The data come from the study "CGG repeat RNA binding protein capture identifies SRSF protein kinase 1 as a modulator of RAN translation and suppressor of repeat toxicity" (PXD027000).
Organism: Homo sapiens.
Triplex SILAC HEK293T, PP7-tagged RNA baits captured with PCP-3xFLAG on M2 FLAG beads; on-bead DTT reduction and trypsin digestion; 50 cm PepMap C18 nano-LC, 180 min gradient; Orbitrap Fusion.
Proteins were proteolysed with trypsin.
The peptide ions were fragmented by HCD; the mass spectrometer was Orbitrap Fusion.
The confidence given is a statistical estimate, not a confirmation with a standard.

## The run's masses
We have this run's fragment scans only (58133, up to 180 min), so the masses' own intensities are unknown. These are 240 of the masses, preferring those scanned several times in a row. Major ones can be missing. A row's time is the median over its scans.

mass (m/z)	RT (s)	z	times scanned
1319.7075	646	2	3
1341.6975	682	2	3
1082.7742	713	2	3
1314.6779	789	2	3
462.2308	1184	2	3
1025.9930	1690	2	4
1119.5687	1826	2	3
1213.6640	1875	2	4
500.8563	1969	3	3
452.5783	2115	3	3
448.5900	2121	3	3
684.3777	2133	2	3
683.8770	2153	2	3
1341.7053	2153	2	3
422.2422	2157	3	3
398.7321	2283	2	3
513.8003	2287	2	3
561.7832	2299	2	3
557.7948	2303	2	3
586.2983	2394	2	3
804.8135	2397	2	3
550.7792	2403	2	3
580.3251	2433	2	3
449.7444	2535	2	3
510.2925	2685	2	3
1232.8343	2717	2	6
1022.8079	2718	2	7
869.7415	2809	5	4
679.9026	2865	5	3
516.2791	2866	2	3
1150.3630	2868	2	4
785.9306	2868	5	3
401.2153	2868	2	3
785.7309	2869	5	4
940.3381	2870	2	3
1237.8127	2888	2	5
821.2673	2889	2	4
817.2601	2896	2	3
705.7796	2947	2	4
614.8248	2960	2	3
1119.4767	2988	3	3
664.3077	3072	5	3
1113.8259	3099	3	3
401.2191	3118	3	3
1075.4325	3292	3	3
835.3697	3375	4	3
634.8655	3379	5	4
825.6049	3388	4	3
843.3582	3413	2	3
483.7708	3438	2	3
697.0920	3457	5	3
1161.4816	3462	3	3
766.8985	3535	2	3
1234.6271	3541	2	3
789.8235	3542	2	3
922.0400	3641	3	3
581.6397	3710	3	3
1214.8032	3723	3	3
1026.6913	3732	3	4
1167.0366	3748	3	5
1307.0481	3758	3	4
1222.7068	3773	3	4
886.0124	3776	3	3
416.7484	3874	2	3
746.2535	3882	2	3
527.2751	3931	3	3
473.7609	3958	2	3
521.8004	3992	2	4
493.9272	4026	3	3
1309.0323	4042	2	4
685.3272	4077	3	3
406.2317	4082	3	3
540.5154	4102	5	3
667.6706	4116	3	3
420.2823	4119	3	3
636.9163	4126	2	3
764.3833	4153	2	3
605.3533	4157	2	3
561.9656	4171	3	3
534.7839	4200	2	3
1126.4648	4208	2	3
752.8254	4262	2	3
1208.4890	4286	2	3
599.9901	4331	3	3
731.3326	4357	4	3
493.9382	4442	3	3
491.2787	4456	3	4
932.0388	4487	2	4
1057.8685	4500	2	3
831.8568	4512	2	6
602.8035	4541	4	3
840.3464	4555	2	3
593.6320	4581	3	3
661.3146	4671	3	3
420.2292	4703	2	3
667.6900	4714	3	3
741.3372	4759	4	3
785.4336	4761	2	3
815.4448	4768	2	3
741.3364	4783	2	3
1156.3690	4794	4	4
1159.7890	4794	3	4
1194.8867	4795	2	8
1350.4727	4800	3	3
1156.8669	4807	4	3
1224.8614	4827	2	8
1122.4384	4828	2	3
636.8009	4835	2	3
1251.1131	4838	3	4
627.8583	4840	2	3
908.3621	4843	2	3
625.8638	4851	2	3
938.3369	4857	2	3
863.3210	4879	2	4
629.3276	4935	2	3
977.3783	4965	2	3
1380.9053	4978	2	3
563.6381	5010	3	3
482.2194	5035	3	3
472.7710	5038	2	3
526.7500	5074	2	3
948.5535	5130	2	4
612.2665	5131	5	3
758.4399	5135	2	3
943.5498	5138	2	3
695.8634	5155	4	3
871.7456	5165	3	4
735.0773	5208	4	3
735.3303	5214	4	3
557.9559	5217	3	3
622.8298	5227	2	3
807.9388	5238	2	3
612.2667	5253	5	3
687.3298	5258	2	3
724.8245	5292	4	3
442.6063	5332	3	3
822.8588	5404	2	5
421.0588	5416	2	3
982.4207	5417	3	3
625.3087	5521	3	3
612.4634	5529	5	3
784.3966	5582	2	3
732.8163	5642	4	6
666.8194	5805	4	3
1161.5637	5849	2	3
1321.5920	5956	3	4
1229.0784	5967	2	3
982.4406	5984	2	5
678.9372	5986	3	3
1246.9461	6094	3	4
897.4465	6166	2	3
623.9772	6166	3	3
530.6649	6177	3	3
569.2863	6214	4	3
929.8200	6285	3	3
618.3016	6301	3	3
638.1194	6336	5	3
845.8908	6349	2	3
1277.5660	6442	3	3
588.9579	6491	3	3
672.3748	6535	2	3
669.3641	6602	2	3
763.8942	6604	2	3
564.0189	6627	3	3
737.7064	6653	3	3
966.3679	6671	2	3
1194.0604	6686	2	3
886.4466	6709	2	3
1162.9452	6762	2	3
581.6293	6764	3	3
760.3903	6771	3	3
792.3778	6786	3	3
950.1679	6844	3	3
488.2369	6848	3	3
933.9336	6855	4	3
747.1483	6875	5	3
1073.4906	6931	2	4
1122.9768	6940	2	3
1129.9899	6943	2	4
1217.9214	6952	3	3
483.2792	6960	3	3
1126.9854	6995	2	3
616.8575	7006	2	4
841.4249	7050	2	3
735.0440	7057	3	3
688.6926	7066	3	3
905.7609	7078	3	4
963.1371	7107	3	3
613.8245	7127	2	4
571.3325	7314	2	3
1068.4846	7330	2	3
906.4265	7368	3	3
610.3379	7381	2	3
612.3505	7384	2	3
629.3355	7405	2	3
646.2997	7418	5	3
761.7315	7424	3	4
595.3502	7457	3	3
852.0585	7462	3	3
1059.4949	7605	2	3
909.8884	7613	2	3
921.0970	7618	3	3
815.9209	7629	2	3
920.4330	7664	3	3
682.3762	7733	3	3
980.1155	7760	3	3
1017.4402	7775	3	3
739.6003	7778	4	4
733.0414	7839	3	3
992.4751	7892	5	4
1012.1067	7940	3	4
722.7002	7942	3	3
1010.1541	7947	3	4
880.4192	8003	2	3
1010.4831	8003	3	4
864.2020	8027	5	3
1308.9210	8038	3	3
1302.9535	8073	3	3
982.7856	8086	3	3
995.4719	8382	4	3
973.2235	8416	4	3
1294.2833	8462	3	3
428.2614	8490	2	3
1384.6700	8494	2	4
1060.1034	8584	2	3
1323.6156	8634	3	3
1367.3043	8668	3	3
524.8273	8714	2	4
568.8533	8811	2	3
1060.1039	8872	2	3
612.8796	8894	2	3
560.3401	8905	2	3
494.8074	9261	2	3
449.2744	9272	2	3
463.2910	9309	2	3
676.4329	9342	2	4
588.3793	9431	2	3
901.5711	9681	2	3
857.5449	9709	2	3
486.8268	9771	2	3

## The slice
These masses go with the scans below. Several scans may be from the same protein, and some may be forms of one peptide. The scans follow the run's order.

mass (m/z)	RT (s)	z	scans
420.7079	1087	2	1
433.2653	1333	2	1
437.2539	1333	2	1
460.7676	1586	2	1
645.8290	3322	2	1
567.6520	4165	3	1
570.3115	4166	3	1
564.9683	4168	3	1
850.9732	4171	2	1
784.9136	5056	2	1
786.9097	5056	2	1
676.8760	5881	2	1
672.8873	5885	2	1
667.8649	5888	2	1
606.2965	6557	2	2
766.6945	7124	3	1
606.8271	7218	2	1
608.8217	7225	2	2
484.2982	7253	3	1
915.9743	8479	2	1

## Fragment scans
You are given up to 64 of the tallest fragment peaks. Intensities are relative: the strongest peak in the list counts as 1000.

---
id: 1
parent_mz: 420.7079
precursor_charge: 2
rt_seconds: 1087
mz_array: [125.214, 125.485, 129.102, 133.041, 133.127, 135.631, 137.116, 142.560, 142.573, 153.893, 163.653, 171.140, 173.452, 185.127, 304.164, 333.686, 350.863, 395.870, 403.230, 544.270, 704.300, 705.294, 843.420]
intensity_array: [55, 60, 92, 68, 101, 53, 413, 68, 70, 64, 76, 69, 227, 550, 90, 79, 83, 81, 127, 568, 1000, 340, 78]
Potential peptides: {"K[Label:13C(6)15N(2)]C[Carbamidomethyl]SASNR[Label:13C(6)15N(4)]": "95%"}
Protein: Small ribosomal subunit protein eS21 (RPS21, P63220)
Ions assigned: 133.041 = immonium C(cam), 185.127 = y1, 544.270 = y5, 704.300 = y6

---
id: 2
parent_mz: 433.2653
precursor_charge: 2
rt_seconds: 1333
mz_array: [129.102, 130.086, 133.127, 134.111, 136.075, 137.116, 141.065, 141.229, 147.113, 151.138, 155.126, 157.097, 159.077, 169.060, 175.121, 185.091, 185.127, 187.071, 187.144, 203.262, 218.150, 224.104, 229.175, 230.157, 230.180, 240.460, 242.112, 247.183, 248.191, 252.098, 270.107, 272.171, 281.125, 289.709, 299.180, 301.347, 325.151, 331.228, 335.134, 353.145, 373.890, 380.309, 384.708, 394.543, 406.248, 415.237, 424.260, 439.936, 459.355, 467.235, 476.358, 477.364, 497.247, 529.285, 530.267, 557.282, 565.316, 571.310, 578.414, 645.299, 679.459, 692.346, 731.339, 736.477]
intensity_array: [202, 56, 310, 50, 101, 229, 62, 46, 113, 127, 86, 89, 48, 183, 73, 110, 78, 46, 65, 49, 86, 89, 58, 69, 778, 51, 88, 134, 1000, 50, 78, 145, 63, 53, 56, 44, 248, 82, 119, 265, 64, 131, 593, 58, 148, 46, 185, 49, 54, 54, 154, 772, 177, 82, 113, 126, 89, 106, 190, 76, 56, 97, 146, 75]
Potential peptides: {"EGTTPK[Label:2H(4)]PK[Label:2H(4)]": "99%"}
Protein: Large ribosomal subunit protein eL37 (RPL37, P61927)
Ions assigned: 133.127 = y1-H2O, 134.111 = y1-NH3, 151.138 = y1, 159.077 = a2, 169.060 = b2-H2O, 187.071 = b2, 230.180 = y2-H2O, 248.191 = y2, 270.107 = b3-H2O, 289.709 = y5^2, 331.228 = y6-H2O^2, 380.309 = y3, 424.260 = precursor-H2O^2, 459.355 = y4-H2O, 477.364 = y4, 578.414 = y5, 679.459 = y6, 736.477 = y7

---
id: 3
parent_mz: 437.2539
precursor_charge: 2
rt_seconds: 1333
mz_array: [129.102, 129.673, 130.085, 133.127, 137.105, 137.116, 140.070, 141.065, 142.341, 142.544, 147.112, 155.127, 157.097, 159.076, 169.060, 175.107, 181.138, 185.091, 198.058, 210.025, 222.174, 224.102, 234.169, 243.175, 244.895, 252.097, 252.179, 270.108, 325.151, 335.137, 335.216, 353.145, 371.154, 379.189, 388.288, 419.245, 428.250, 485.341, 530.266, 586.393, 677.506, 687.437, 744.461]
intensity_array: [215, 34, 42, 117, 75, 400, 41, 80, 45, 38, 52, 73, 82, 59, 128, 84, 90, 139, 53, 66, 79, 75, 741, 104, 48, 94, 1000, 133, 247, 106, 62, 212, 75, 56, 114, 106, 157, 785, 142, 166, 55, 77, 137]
Compared with scan 2, the neutral mass is about 7.98 Da heavier. Shifted by that mass: scan 2's y3 to 388.288, y4 to 485.341, y5 to 586.393, y6 to 687.437, y7 to 744.461.
Potential peptides: {"EGTTPK[Label:13C(6)15N(2)]PK[Label:13C(6)15N(2)]": "99%"}
Protein: Large ribosomal subunit protein eL37 (RPL37, P61927)
Ions assigned: 137.116 = y1-H2O, 155.127 = y1, 159.076 = a2, 169.060 = b2-H2O, 234.169 = y2-H2O, 243.175 = y4^2, 252.179 = y2, 270.108 = b3-H2O, 335.216 = y6-H2O^2, 371.154 = b4-H2O, 388.288 = y3, 428.250 = precursor-H2O^2, 485.341 = y4, 586.393 = y5, 687.437 = y6, 744.461 = y7

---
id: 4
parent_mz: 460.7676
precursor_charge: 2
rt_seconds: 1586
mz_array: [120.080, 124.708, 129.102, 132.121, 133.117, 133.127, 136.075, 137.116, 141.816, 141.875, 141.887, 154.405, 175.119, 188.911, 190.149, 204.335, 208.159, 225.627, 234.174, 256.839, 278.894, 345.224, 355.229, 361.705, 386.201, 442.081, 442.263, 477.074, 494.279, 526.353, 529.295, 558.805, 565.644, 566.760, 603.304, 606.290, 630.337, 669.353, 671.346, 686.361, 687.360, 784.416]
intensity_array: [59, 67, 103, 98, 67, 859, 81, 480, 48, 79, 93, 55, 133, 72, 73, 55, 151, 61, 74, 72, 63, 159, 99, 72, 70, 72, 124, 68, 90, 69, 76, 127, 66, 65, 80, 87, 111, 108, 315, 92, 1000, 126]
Potential peptides: {"TK[Label:2H(4)]GTSSFGK[Label:2H(4)]": "99%"}
Protein: Large ribosomal subunit protein eL37 (RPL37, P61927)
Ions assigned: 120.080 = immonium F, 133.127 = y1-H2O, 190.149 = y2-H2O, 208.159 = y2, 234.174 = b2, 355.229 = y3, 442.263 = y4, 529.295 = y5, 630.337 = y6, 669.353 = y7-H2O, 687.360 = y7

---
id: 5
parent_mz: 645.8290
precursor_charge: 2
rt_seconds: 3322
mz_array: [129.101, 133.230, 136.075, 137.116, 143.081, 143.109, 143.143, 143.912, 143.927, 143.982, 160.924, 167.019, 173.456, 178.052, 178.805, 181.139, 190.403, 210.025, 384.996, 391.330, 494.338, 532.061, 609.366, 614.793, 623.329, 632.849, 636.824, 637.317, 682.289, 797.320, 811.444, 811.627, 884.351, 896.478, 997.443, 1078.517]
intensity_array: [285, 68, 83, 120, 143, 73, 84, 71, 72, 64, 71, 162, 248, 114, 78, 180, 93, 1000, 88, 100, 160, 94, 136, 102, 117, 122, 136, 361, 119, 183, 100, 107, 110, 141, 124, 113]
Potential peptides: {"R[Label:13C(6)]MGESDDSILR[Label:13C(6)]": "99%"}
Protein: Small ribosomal subunit protein eS21 (RPS21, P63220)
Ions assigned: 181.139 = y1, 494.338 = y4, 609.366 = y5, 636.824 = precursor-H2O^2, 637.317 = precursor-NH3^2, 682.289 = b6, 797.320 = b7, 884.351 = b8, 997.443 = b9

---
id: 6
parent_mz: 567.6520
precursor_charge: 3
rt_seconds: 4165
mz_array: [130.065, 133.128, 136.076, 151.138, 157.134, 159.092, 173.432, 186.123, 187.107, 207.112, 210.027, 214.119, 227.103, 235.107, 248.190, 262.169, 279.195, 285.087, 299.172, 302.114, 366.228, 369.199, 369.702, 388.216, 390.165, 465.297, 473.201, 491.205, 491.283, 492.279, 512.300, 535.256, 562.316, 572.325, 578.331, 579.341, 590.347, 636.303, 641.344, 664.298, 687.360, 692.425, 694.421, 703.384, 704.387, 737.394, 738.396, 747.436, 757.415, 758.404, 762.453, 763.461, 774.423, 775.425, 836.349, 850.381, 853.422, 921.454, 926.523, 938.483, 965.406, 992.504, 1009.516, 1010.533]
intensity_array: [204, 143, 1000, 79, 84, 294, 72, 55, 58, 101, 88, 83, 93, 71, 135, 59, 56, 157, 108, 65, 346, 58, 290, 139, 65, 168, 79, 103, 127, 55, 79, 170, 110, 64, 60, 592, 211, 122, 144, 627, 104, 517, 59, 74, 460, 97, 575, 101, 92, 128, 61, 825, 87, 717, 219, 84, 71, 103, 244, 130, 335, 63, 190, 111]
Potential peptides: {"K[Label:2H(4)]VDGSVNAYAINVSQK[Label:2H(4)]": "99%"}
Protein: U4/U6.U5 small nuclear ribonucleoprotein 27 kDa protein (SNRNP27, Q8WVK2)
Ions assigned: 133.128 = y1-H2O, 136.076 = immonium Y, 151.138 = y1, 186.123 = int(VN-CO), 187.107 = int(SV), 207.112 = int(AY-CO), 214.119 = int(VN), 235.107 = int(AY), 262.169 = y2-NH3, 279.195 = y2, 299.172 = int(AIN), 366.228 = y3, 388.216 = b8^2, 465.297 = y4, 562.316 = y5-NH3, 579.341 = y5, 590.347 = b6, 687.360 = b7-NH3, 692.425 = y6, 704.387 = b7, 757.415 = b8-H2O, 758.404 = b8-NH3, 763.461 = y7, 775.425 = b8, 921.454 = b9-NH3, 926.523 = y8, 938.483 = b9, 992.504 = b10-NH3, 1009.516 = b10

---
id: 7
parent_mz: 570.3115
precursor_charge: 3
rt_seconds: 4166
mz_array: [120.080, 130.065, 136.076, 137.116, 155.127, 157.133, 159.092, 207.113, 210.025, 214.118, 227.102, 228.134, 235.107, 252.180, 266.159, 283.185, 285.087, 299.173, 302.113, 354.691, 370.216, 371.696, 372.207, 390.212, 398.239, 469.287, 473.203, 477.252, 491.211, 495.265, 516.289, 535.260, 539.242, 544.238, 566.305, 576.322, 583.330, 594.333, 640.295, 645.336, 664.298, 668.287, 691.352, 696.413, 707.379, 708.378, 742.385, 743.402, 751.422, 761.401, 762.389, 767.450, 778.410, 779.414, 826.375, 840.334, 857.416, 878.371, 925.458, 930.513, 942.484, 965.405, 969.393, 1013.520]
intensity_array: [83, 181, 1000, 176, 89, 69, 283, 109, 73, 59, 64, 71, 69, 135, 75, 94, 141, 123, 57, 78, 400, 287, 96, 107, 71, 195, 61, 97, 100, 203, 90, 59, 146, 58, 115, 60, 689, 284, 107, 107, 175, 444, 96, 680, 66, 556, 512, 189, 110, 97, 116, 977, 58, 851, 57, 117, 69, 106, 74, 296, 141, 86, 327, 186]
Potential peptides: {"K[Label:13C(6)15N(2)]VDGSVNAYAINVSQK[Label:13C(6)15N(2)]": "99%"}
Protein: U4/U6.U5 small nuclear ribonucleoprotein 27 kDa protein (SNRNP27, Q8WVK2)
Ions assigned: 136.076 = immonium Y, 137.116 = y1-H2O, 155.127 = y1, 207.113 = int(AY-CO), 214.118 = int(VN), 228.134 = int(IN), 235.107 = int(AY), 266.159 = y2-NH3, 283.185 = y2, 299.173 = int(AIN), 354.691 = b7^2, 370.216 = y3, 390.212 = b8^2, 398.239 = int(AINV), 469.287 = y4, 477.252 = b5-H2O, 495.265 = b5, 566.305 = y5-NH3, 576.322 = b6-H2O, 583.330 = y5, 594.333 = b6, 691.352 = b7-NH3, 696.413 = y6, 708.378 = b7, 751.422 = a8, 761.401 = b8-H2O, 762.389 = b8-NH3, 767.450 = y7, 779.414 = b8, 925.458 = b9-NH3, 930.513 = y8, 942.484 = b9, 1013.520 = b10

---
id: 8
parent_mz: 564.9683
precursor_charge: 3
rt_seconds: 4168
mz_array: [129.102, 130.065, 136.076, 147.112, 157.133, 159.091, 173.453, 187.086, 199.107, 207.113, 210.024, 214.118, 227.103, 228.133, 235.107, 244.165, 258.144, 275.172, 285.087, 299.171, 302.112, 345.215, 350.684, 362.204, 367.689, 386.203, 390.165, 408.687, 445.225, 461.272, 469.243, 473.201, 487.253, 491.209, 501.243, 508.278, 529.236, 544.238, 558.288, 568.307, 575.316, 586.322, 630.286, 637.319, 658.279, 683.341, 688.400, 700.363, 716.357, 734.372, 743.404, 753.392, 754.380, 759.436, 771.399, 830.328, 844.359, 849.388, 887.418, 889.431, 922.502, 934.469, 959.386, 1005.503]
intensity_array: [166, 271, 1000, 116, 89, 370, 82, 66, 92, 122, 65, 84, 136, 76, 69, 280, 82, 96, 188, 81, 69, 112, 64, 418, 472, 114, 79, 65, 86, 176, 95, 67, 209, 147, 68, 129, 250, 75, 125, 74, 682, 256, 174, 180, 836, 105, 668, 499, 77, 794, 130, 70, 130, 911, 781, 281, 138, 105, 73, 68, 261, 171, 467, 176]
Potential peptides: {"KVDGSVNAYAINVSQK": "99%"}
Protein: U4/U6.U5 small nuclear ribonucleoprotein 27 kDa protein (SNRNP27, Q8WVK2)
Ions assigned: 129.102 = y1-H2O, 136.076 = immonium Y, 147.112 = y1, 207.113 = int(AY-CO), 214.118 = int(VN), 228.133 = int(IN), 235.107 = int(AY), 258.144 = y2-NH3, 275.172 = y2, 299.171 = int(AIN), 350.684 = b7^2, 362.204 = y3, 386.203 = b8^2, 461.272 = y4, 469.243 = b5-H2O, 487.253 = b5, 558.288 = y5-NH3, 568.307 = b6-H2O, 575.316 = y5, 586.322 = b6, 683.341 = b7-NH3, 688.400 = y6, 700.363 = b7, 743.404 = a8, 753.392 = b8-H2O, 754.380 = b8-NH3, 759.436 = y7, 771.399 = b8, 922.502 = y8, 934.469 = b9, 1005.503 = b10

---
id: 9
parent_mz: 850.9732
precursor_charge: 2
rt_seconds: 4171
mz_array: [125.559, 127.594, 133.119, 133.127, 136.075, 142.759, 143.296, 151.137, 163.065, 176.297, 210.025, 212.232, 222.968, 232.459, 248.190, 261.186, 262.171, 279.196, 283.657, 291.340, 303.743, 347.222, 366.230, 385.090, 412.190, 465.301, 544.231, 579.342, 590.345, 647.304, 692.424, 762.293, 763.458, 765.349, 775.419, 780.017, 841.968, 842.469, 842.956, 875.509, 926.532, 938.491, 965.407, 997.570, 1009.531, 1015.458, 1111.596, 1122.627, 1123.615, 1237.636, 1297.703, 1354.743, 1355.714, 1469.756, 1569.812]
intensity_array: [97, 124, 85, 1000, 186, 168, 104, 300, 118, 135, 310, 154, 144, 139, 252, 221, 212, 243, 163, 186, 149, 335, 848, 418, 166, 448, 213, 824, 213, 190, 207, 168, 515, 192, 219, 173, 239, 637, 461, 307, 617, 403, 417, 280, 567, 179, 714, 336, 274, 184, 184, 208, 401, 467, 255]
The same neutral mass as scan 6, at another charge and at about the same time. Recurring here: that scan's y1, y2, y3, y4, y5, y6, y7 and y8.
Potential peptides: {"K[Label:2H(4)]VDGSVNAYAINVSQK[Label:2H(4)]": "99%"}
Protein: U4/U6.U5 small nuclear ribonucleoprotein 27 kDa protein (SNRNP27, Q8WVK2)
Ions assigned: 133.127 = y1-H2O, 136.075 = immonium Y, 151.137 = y1, 261.186 = y2-H2O, 262.171 = y2-NH3, 279.196 = y2, 347.222 = b3, 366.230 = y3, 465.301 = y4, 579.342 = y5, 590.345 = b6, 692.424 = y6, 763.458 = y7, 775.419 = b8, 841.968 = precursor-H2O^2, 842.469 = precursor-NH3^2, 926.532 = y8, 938.491 = b9, 997.570 = y9, 1009.531 = b10, 1111.596 = y10, 1122.627 = b11, 1297.703 = y12, 1354.743 = y13, 1469.756 = y14

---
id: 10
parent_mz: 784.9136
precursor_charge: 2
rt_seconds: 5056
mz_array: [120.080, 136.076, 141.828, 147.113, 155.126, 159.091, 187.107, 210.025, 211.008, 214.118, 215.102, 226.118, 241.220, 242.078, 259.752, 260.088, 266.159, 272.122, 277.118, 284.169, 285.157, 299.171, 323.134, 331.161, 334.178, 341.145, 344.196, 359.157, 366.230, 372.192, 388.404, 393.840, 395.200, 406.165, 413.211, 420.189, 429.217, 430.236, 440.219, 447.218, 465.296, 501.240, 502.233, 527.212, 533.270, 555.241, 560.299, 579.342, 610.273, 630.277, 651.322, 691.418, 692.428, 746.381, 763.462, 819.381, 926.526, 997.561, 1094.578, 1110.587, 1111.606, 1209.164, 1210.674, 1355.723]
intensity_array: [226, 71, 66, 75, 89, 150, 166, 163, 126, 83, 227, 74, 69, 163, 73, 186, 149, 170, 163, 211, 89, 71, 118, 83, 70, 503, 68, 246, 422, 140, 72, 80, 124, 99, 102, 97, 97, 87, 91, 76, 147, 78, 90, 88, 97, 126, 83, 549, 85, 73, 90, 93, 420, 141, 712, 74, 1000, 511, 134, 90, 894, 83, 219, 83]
Relative to scan 9, this peptide measures about 132.12 Da lighter. Shared peaks include that scan's y3, y4, y5, y6, y7, y8, y9 and y10. Moved by the same mass: scan 9's b3 to 215.102 (b2 here).
Potential peptides: {"VDGSVNAYAINVSQK[Label:2H(4)]": "99%"}
Protein: U4/U6.U5 small nuclear ribonucleoprotein 27 kDa protein (SNRNP27, Q8WVK2)
Ions assigned: 136.076 = immonium Y, 187.107 = a2, 214.118 = int(VN), 215.102 = b2, 242.078 = int(DGS-H2O), 260.088 = int(DGS), 272.122 = b3, 285.157 = int(VNA), 299.171 = int(AIN), 331.161 = a4, 341.145 = b4-H2O, 359.157 = b4, 366.230 = y3, 420.189 = int(NAYA), 440.219 = b5-H2O, 465.296 = y4, 555.241 = b6-NH3, 579.342 = y5, 692.428 = y6, 763.462 = y7, 926.526 = y8, 997.561 = y9, 1094.578 = y10-NH3, 1111.606 = y10, 1210.674 = y11

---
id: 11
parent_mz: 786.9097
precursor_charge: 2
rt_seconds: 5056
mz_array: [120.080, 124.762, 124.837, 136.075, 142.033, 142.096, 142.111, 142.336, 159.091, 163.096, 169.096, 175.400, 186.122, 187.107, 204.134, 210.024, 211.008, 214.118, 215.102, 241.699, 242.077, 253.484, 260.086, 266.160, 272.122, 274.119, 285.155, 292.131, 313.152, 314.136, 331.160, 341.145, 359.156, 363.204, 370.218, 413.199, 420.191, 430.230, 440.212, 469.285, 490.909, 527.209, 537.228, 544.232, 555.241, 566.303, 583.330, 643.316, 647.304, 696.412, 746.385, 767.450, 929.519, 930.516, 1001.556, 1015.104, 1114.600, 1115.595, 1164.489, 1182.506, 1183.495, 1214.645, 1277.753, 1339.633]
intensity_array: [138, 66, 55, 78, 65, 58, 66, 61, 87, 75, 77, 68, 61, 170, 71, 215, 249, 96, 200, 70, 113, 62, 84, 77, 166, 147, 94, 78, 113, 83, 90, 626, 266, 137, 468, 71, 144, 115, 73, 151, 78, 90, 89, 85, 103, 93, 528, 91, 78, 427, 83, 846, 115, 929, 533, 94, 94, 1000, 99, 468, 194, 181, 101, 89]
Compared with scan 7, the neutral mass is about 136.11 Da lighter. Shared peaks include that scan's y3, y4, y5, y6, y7 and y8. Moved by the same mass: that scan's b5 to 359.156 (b4 here).
Potential peptides: {"VDGSVNAYAINVSQK[Label:13C(6)15N(2)]": "99%"}
Protein: U4/U6.U5 small nuclear ribonucleoprotein 27 kDa protein (SNRNP27, Q8WVK2)
Ions assigned: 136.075 = immonium Y, 186.122 = int(VN-CO), 187.107 = a2, 214.118 = int(VN), 215.102 = b2, 242.077 = int(DGS-H2O), 260.086 = int(DGS), 266.160 = y2-NH3, 272.122 = b3, 285.155 = int(VNA), 331.160 = a4, 341.145 = b4-H2O, 359.156 = b4, 370.218 = y3, 420.191 = int(NAYA), 440.212 = b5-H2O, 469.285 = y4, 555.241 = b6-NH3, 566.303 = y5-NH3, 583.330 = y5, 696.412 = y6, 767.450 = y7, 930.516 = y8, 1001.556 = y9, 1115.595 = y10

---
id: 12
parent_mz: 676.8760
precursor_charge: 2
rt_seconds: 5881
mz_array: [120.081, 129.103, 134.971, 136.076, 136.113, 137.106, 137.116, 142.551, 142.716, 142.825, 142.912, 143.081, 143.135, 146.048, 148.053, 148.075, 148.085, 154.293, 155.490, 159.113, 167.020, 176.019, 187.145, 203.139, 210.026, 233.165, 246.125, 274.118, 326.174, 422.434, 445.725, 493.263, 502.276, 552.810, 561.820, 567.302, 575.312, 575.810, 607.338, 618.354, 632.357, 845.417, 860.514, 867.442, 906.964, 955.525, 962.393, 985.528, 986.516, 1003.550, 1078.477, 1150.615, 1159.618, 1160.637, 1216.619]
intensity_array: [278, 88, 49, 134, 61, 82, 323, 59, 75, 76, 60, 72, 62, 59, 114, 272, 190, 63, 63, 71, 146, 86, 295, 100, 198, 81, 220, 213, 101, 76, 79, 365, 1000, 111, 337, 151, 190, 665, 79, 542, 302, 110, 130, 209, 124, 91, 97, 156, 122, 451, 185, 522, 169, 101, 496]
Potential peptides: {"K[Label:13C(6)15N(2)]GGFNR[Label:13C(6)15N(4)]PLDFIA": "99%"}
Protein: U4/U6.U5 small nuclear ribonucleoprotein 27 kDa protein (SNRNP27, Q8WVK2)
Ions assigned: 120.081 = immonium F, 203.139 = y2, 326.174 = int(PLD), 502.276 = b9^2, 567.302 = b10-NH3^2, 575.810 = b10^2, 632.357 = b11^2, 955.525 = y8, 985.528 = b9-H2O, 986.516 = b9-NH3, 1003.550 = b9, 1150.615 = b10, 1159.618 = y10

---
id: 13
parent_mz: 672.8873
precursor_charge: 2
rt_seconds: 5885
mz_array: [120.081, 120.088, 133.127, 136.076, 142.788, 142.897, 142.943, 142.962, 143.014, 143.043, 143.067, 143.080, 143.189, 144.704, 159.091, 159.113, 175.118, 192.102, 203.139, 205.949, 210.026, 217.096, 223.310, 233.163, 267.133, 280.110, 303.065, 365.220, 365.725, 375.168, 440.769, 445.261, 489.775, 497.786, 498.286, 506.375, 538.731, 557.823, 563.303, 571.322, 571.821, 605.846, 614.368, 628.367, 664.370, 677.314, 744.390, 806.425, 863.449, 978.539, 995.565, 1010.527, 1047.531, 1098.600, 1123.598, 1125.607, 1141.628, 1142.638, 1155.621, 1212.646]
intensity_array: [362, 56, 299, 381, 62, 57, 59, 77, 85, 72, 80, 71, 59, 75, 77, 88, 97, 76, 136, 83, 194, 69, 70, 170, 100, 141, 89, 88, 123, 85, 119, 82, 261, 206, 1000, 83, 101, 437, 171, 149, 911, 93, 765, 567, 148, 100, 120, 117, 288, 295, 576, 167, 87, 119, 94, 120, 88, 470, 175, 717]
Compared with scan 12, this peptide measures about 7.98 Da lighter. The peaks in common include scan 12's y2. Moved by the same mass, divided by the ion's charge: scan 12's b9 to 995.565, b9^2 to 498.286, b10 to 1142.638, b10^2 to 571.821, b11^2 to 628.367.
Potential peptides: {"K[Label:2H(4)]GGFNR[Label:13C(6)]PLDFIA": "99%"}
Protein: U4/U6.U5 small nuclear ribonucleoprotein 27 kDa protein (SNRNP27, Q8WVK2)
Ions assigned: 120.081 = immonium F, 203.139 = y2, 440.769 = b8^2, 489.775 = b9-NH3^2, 498.286 = b9^2, 563.303 = b10-NH3^2, 571.821 = b10^2, 628.367 = b11^2, 664.370 = precursor-NH3^2, 978.539 = b9-NH3, 995.565 = b9, 1098.600 = y9, 1125.607 = b10-NH3, 1142.638 = b10, 1155.621 = y10, 1212.646 = y11

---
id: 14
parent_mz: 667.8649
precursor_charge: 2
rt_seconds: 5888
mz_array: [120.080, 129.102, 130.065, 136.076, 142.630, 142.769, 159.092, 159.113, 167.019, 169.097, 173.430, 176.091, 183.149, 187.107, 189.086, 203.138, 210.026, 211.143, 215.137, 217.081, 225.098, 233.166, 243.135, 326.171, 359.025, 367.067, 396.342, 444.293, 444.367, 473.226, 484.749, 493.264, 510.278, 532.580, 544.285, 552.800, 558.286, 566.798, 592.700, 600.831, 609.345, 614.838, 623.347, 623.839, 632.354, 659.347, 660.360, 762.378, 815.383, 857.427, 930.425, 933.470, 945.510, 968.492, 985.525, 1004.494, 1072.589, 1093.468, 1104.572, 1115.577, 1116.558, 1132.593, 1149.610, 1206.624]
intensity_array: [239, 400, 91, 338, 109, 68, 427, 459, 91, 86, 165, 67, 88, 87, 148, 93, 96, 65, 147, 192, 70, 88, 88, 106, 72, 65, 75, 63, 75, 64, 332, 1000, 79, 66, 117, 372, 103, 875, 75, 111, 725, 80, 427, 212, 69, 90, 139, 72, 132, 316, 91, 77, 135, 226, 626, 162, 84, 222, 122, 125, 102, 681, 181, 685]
Relative to scan 13, the neutral mass is about 10.04 Da lighter. The peaks in common include scan 13's y2. Shifted by that mass, divided by the ion's charge: that scan's b9 to 985.525, b9^2 to 493.264, b10 to 1132.593, b10^2 to 566.798, b11^2 to 623.347.
Potential peptides: {"KGGFNRPLDFIA": "99%"}
Protein: U4/U6.U5 small nuclear ribonucleoprotein 27 kDa protein (SNRNP27, Q8WVK2)
Ions assigned: 120.080 = immonium F, 169.097 = b2-NH3, 183.149 = int(PL-CO), 203.138 = y2, 211.143 = int(PL), 326.171 = int(PLD), 484.749 = b9-NH3^2, 493.264 = b9^2, 558.286 = b10-NH3^2, 566.798 = b10^2, 614.838 = b11-NH3^2, 623.347 = b11^2, 659.347 = precursor-NH3^2, 660.360 = b6, 945.510 = y8, 968.492 = b9-NH3, 985.525 = b9, 1115.577 = b10-NH3, 1132.593 = b10, 1149.610 = y10, 1206.624 = y11

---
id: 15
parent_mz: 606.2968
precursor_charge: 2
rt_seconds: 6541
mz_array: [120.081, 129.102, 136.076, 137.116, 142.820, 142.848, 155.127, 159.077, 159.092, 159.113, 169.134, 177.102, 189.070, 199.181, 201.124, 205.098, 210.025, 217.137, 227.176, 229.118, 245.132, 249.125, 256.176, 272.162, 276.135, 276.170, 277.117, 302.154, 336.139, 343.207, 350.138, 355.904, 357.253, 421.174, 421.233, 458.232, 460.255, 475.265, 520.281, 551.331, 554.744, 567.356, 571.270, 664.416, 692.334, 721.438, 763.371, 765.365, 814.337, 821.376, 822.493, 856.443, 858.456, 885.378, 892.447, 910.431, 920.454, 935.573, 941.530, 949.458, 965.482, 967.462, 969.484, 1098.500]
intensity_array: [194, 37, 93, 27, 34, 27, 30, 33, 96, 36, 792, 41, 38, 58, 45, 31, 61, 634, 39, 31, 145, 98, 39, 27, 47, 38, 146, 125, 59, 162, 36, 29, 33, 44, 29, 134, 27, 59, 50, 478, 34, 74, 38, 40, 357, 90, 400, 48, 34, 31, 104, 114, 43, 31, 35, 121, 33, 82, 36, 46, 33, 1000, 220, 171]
Potential peptides: {"LMGFASFDSTK[Label:13C(6)15N(2)]": "99%"}
Protein: U4/U6.U5 small nuclear ribonucleoprotein 27 kDa protein (SNRNP27, Q8WVK2)
Ions assigned: 120.081 = immonium F, 137.116 = y1-H2O, 155.127 = y1, 159.077 = int(AS), 177.102 = int(GF-CO), 189.070 = int(MG), 205.098 = int(GF), 217.137 = a2, 245.132 = b2, 256.176 = y2, 276.135 = int(GFA), 302.154 = b3, 336.139 = int(MGF), 343.207 = y3, 421.174 = int(ASFD), 458.232 = y4, 692.334 = y6, 763.371 = y7, 910.431 = y8, 949.458 = y9-H2O, 967.462 = y9, 1098.500 = y10

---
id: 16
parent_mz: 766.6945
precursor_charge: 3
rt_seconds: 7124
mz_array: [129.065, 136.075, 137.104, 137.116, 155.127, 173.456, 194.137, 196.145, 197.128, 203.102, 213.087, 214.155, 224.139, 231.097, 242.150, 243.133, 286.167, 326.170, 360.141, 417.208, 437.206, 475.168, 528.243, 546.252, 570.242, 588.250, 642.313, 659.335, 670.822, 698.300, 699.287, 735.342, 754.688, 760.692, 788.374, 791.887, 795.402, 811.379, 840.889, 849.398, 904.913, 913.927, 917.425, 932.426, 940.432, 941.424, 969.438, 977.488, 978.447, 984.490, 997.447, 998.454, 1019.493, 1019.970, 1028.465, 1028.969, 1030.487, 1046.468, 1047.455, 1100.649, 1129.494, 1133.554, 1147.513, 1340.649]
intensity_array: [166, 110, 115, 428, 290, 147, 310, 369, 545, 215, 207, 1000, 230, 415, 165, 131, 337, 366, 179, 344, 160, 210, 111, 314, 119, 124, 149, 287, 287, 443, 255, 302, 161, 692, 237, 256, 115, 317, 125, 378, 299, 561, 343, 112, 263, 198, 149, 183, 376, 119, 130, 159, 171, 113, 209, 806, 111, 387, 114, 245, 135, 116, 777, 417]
Potential peptides: {"QITEEDLEGK[Label:13C(6)15N(2)]TEEEIEMMK[Label:13C(6)15N(2)]": "99%"}
Protein: U4/U6.U5 small nuclear ribonucleoprotein 27 kDa protein (SNRNP27, Q8WVK2)
Ions assigned: 137.116 = y1-H2O, 155.127 = y1, 194.137 = int(GK[Label:13C(6)15N(2)]), 203.102 = int(TE-CO), 213.087 = int(TE-H2O), 214.155 = a2, 224.139 = b2-H2O, 231.097 = int(TE), 242.150 = b2, 243.133 = int(LE), 286.167 = y2, 326.170 = b3-NH3, 360.141 = int(TEE), 417.208 = y3, 475.168 = int(TEED), 528.243 = y4-H2O, 546.252 = y4, 642.313 = y10^2, 659.335 = y5, 670.822 = y11^2, 698.300 = b6-H2O, 699.287 = b6-NH3, 735.342 = y12^2, 760.692 = precursor-H2O^3, 788.374 = y6, 791.887 = y13^2, 811.379 = b7-H2O, 840.889 = y14-NH3^2, 849.398 = y14^2, 904.913 = y15-H2O^2, 913.927 = y15^2, 917.425 = y7, 932.426 = b16-H2O^2, 940.432 = b8-H2O, 941.424 = b16^2, 969.438 = y16-H2O^2, 978.447 = y16^2, 997.447 = b9-H2O, 998.454 = b17-NH3^2, 1019.970 = y17-H2O^2, 1028.465 = y8-H2O, 1028.969 = y17^2, 1046.468 = y8, 1129.494 = y9-H2O, 1133.554 = b10-H2O, 1147.513 = y9, 1340.649 = y11

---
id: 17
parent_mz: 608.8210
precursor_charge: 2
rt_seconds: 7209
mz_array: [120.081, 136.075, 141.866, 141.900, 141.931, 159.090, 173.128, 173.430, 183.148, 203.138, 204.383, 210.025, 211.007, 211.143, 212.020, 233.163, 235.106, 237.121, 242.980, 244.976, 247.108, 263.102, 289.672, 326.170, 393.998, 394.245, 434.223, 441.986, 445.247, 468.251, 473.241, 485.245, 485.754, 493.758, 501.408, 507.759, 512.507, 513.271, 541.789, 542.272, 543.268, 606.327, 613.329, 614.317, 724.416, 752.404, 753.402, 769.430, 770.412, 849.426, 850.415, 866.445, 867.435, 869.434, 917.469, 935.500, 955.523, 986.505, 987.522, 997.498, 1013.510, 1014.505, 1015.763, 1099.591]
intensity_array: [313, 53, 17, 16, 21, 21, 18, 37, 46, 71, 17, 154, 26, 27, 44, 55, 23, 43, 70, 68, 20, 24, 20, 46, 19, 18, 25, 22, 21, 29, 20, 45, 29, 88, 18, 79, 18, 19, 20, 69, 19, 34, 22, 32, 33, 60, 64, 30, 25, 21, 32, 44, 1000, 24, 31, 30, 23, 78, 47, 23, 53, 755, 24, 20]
Relative to scan 14, this peptide measures about 118.09 Da lighter. The peaks in common include that scan's y2. Moved by the same mass, divided by the ion's charge: that scan's b6 to 542.272 (b5 here), b9 to 867.435 (b8 here), b9^2 to 434.223 (b8^2 here), b10 to 1014.505 (b9 here), b10^2 to 507.759 (b9^2 here).
Potential peptides: {"GGFNR[Label:13C(6)15N(4)]PLDFIA": "98%"}
Protein: U4/U6.U5 small nuclear ribonucleoprotein 27 kDa protein (SNRNP27, Q8WVK2)
Ions assigned: 120.081 = immonium F, 183.148 = int(PL-CO), 203.138 = y2, 211.143 = int(PL), 235.106 = int(DF-CO), 263.102 = int(DF), 326.170 = int(PLD), 434.223 = b8^2, 473.241 = int(PLDF), 507.759 = b9^2, 542.272 = b5, 724.416 = a7, 752.404 = b7, 849.426 = b8-H2O, 850.415 = b8-NH3, 867.435 = b8, 955.523 = y8, 986.505 = a9, 1014.505 = b9

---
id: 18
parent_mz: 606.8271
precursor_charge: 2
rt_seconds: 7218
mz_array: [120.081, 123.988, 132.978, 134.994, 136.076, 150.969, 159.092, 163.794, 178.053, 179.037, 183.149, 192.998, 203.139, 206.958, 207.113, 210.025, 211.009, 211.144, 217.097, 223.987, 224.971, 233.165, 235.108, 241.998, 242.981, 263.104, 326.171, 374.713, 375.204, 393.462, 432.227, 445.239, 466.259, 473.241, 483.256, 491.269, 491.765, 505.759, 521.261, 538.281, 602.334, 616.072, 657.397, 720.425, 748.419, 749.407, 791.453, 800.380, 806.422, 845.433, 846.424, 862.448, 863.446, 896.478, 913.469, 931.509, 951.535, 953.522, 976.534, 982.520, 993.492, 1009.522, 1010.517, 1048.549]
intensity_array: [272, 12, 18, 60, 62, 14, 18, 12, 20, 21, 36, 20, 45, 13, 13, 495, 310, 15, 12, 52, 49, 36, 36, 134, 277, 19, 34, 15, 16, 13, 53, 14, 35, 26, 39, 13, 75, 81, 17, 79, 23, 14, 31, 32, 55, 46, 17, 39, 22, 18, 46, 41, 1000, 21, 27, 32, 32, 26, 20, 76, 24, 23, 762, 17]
Compared with scan 17, this peptide measures about 3.99 Da lighter. Recurring here: scan 17's y2. Shifted by that mass, divided by the ion's charge: scan 17's b5 to 538.281, b7 to 748.419, b8 to 863.446, b8^2 to 432.227, b9 to 1010.517.
Potential peptides: {"GGFNR[Label:13C(6)]PLDFIA": "99%"}
Protein: U4/U6.U5 small nuclear ribonucleoprotein 27 kDa protein (SNRNP27, Q8WVK2)
Ions assigned: 120.081 = immonium F, 183.149 = int(PL-CO), 203.139 = y2, 211.144 = int(PL), 235.108 = int(DF-CO), 263.104 = int(DF), 326.171 = int(PLD), 374.713 = b7^2, 432.227 = b8^2, 473.241 = int(PLDF), 505.759 = b9^2, 521.261 = b5-NH3, 538.281 = b5, 720.425 = a7, 748.419 = b7, 845.433 = b8-H2O, 846.424 = b8-NH3, 863.446 = b8, 951.535 = y8, 982.520 = a9, 993.492 = b9-NH3, 1010.517 = b9

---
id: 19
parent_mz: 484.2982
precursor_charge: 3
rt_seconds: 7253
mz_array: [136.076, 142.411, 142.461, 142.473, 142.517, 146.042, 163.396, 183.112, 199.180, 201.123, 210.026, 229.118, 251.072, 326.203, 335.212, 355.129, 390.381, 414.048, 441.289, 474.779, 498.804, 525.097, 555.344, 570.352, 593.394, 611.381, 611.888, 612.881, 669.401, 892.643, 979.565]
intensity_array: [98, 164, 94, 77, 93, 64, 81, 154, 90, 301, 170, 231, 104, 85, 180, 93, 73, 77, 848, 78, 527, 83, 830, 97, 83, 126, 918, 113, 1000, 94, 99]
Potential peptides: {"IDILDSALLR[Label:13C(6)]PGR[Label:13C(6)]": "99%"}
Protein: 26S proteasome regulatory subunit 8 (PSMC5, P62195)
Ions assigned: 201.123 = a2, 229.118 = b2, 335.212 = y3, 441.289 = y8^2, 498.804 = y9^2, 555.344 = y10^2, 593.394 = y5-NH3, 611.888 = y11^2, 669.401 = y12^2, 979.565 = y9-NH3

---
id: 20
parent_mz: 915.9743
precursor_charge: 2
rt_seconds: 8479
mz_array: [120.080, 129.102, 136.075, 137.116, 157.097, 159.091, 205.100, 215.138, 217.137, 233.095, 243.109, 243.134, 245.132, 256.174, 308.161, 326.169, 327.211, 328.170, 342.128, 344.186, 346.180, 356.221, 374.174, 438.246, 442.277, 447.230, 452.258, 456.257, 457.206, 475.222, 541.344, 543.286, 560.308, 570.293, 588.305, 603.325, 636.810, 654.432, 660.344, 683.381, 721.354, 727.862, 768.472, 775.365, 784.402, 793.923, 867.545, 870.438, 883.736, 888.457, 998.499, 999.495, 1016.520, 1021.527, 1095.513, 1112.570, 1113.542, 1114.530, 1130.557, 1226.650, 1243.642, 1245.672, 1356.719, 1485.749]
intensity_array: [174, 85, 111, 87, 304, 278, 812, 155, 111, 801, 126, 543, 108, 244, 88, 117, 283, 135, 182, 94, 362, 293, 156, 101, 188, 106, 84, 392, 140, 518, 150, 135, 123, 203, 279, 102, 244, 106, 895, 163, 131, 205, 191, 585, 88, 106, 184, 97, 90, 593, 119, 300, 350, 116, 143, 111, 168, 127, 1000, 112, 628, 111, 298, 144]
Potential peptides: {"TMLELLNQLDGFEATK[Label:13C(6)15N(2)]": "99%"}
Protein: 26S proteasome regulatory subunit 8 (PSMC5, P62195)
Ions assigned: 120.080 = immonium F, 137.116 = y1-H2O, 205.100 = a2, 215.138 = int(LE-CO), 217.137 = int(ML-CO), 233.095 = b2, 243.109 = int(NQ), 243.134 = int(LE), 245.132 = int(ML), 256.174 = y2, 327.211 = y3, 328.170 = b3-H2O, 346.180 = b3, 356.221 = int(LEL), 374.174 = int(MLE), 438.246 = y4-H2O, 447.230 = a4, 456.257 = y4, 457.206 = b4-H2O, 475.222 = b4, 560.308 = a5, 570.293 = b5-H2O, 588.305 = b5, 603.325 = y5, 660.344 = y6, 683.381 = b6-H2O, 775.365 = y7, 870.438 = y8-H2O, 888.457 = y8, 998.499 = y9-H2O, 999.495 = y9-NH3, 1016.520 = y9, 1113.542 = y10-NH3, 1130.557 = y10, 1243.642 = y11, 1356.719 = y12

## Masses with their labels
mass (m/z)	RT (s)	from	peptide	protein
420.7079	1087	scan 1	K[Label:13C(6)15N(2)]C[Carbamidomethyl]SASNR[Label:13C(6)15N(4)]	RPS21
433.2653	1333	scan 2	EGTTPK[Label:2H(4)]PK[Label:2H(4)]	RPL37
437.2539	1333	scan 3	EGTTPK[Label:13C(6)15N(2)]PK[Label:13C(6)15N(2)]	RPL37
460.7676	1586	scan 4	TK[Label:2H(4)]GTSSFGK[Label:2H(4)]	RPL37
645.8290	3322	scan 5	R[Label:13C(6)]MGESDDSILR[Label:13C(6)]	RPS21
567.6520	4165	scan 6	K[Label:2H(4)]VDGSVNAYAINVSQK[Label:2H(4)]	SNRNP27
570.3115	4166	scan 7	K[Label:13C(6)15N(2)]VDGSVNAYAINVSQK[Label:13C(6)15N(2)]	SNRNP27
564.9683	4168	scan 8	KVDGSVNAYAINVSQK	SNRNP27
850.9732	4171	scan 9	K[Label:2H(4)]VDGSVNAYAINVSQK[Label:2H(4)]	SNRNP27
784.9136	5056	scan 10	VDGSVNAYAINVSQK[Label:2H(4)]	SNRNP27
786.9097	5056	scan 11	VDGSVNAYAINVSQK[Label:13C(6)15N(2)]	SNRNP27
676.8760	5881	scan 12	K[Label:13C(6)15N(2)]GGFNR[Label:13C(6)15N(4)]PLDFIA	SNRNP27
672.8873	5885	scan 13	K[Label:2H(4)]GGFNR[Label:13C(6)]PLDFIA	SNRNP27
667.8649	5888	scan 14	KGGFNRPLDFIA	SNRNP27
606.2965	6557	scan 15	LMGFASFDSTK[Label:13C(6)15N(2)]	SNRNP27
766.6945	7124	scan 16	QITEEDLEGK[Label:13C(6)15N(2)]TEEEIEMMK[Label:13C(6)15N(2)]	SNRNP27
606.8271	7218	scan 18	GGFNR[Label:13C(6)]PLDFIA	SNRNP27
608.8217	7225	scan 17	GGFNR[Label:13C(6)15N(4)]PLDFIA	SNRNP27
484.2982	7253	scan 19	IDILDSALLR[Label:13C(6)]PGR[Label:13C(6)]	PSMC5
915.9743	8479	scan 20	TMLELLNQLDGFEATK[Label:13C(6)15N(2)]	PSMC5

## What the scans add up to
- Scans 1 and 5: 2 peptides of Small ribosomal subunit protein eS21 (RPS21, P63220). These scans cover residues 16-22 and 61-71 of its 83 residues.
- Scans 2, 3 and 4: 2 peptides of Large ribosomal subunit protein eL37 (RPL37, P61927). These scans cover residues 2-10 and 80-87 of its 97 residues.
- Scans 6, 7, 8, 9, 10, 11, 12, 13, 14, 15, 16, 17 and 18: 6 peptides of U4/U6.U5 small nuclear ribonucleoprotein 27 kDa protein (SNRNP27, Q8WVK2). These scans cover residues 87-116, 119-134 and 144-155 of its 155 residues.
- Scans 19 and 20: 2 peptides of 26S proteasome regulatory subunit 8 (PSMC5, P62195). These scans cover residues 272-287 and 298-310 of its 406 residues.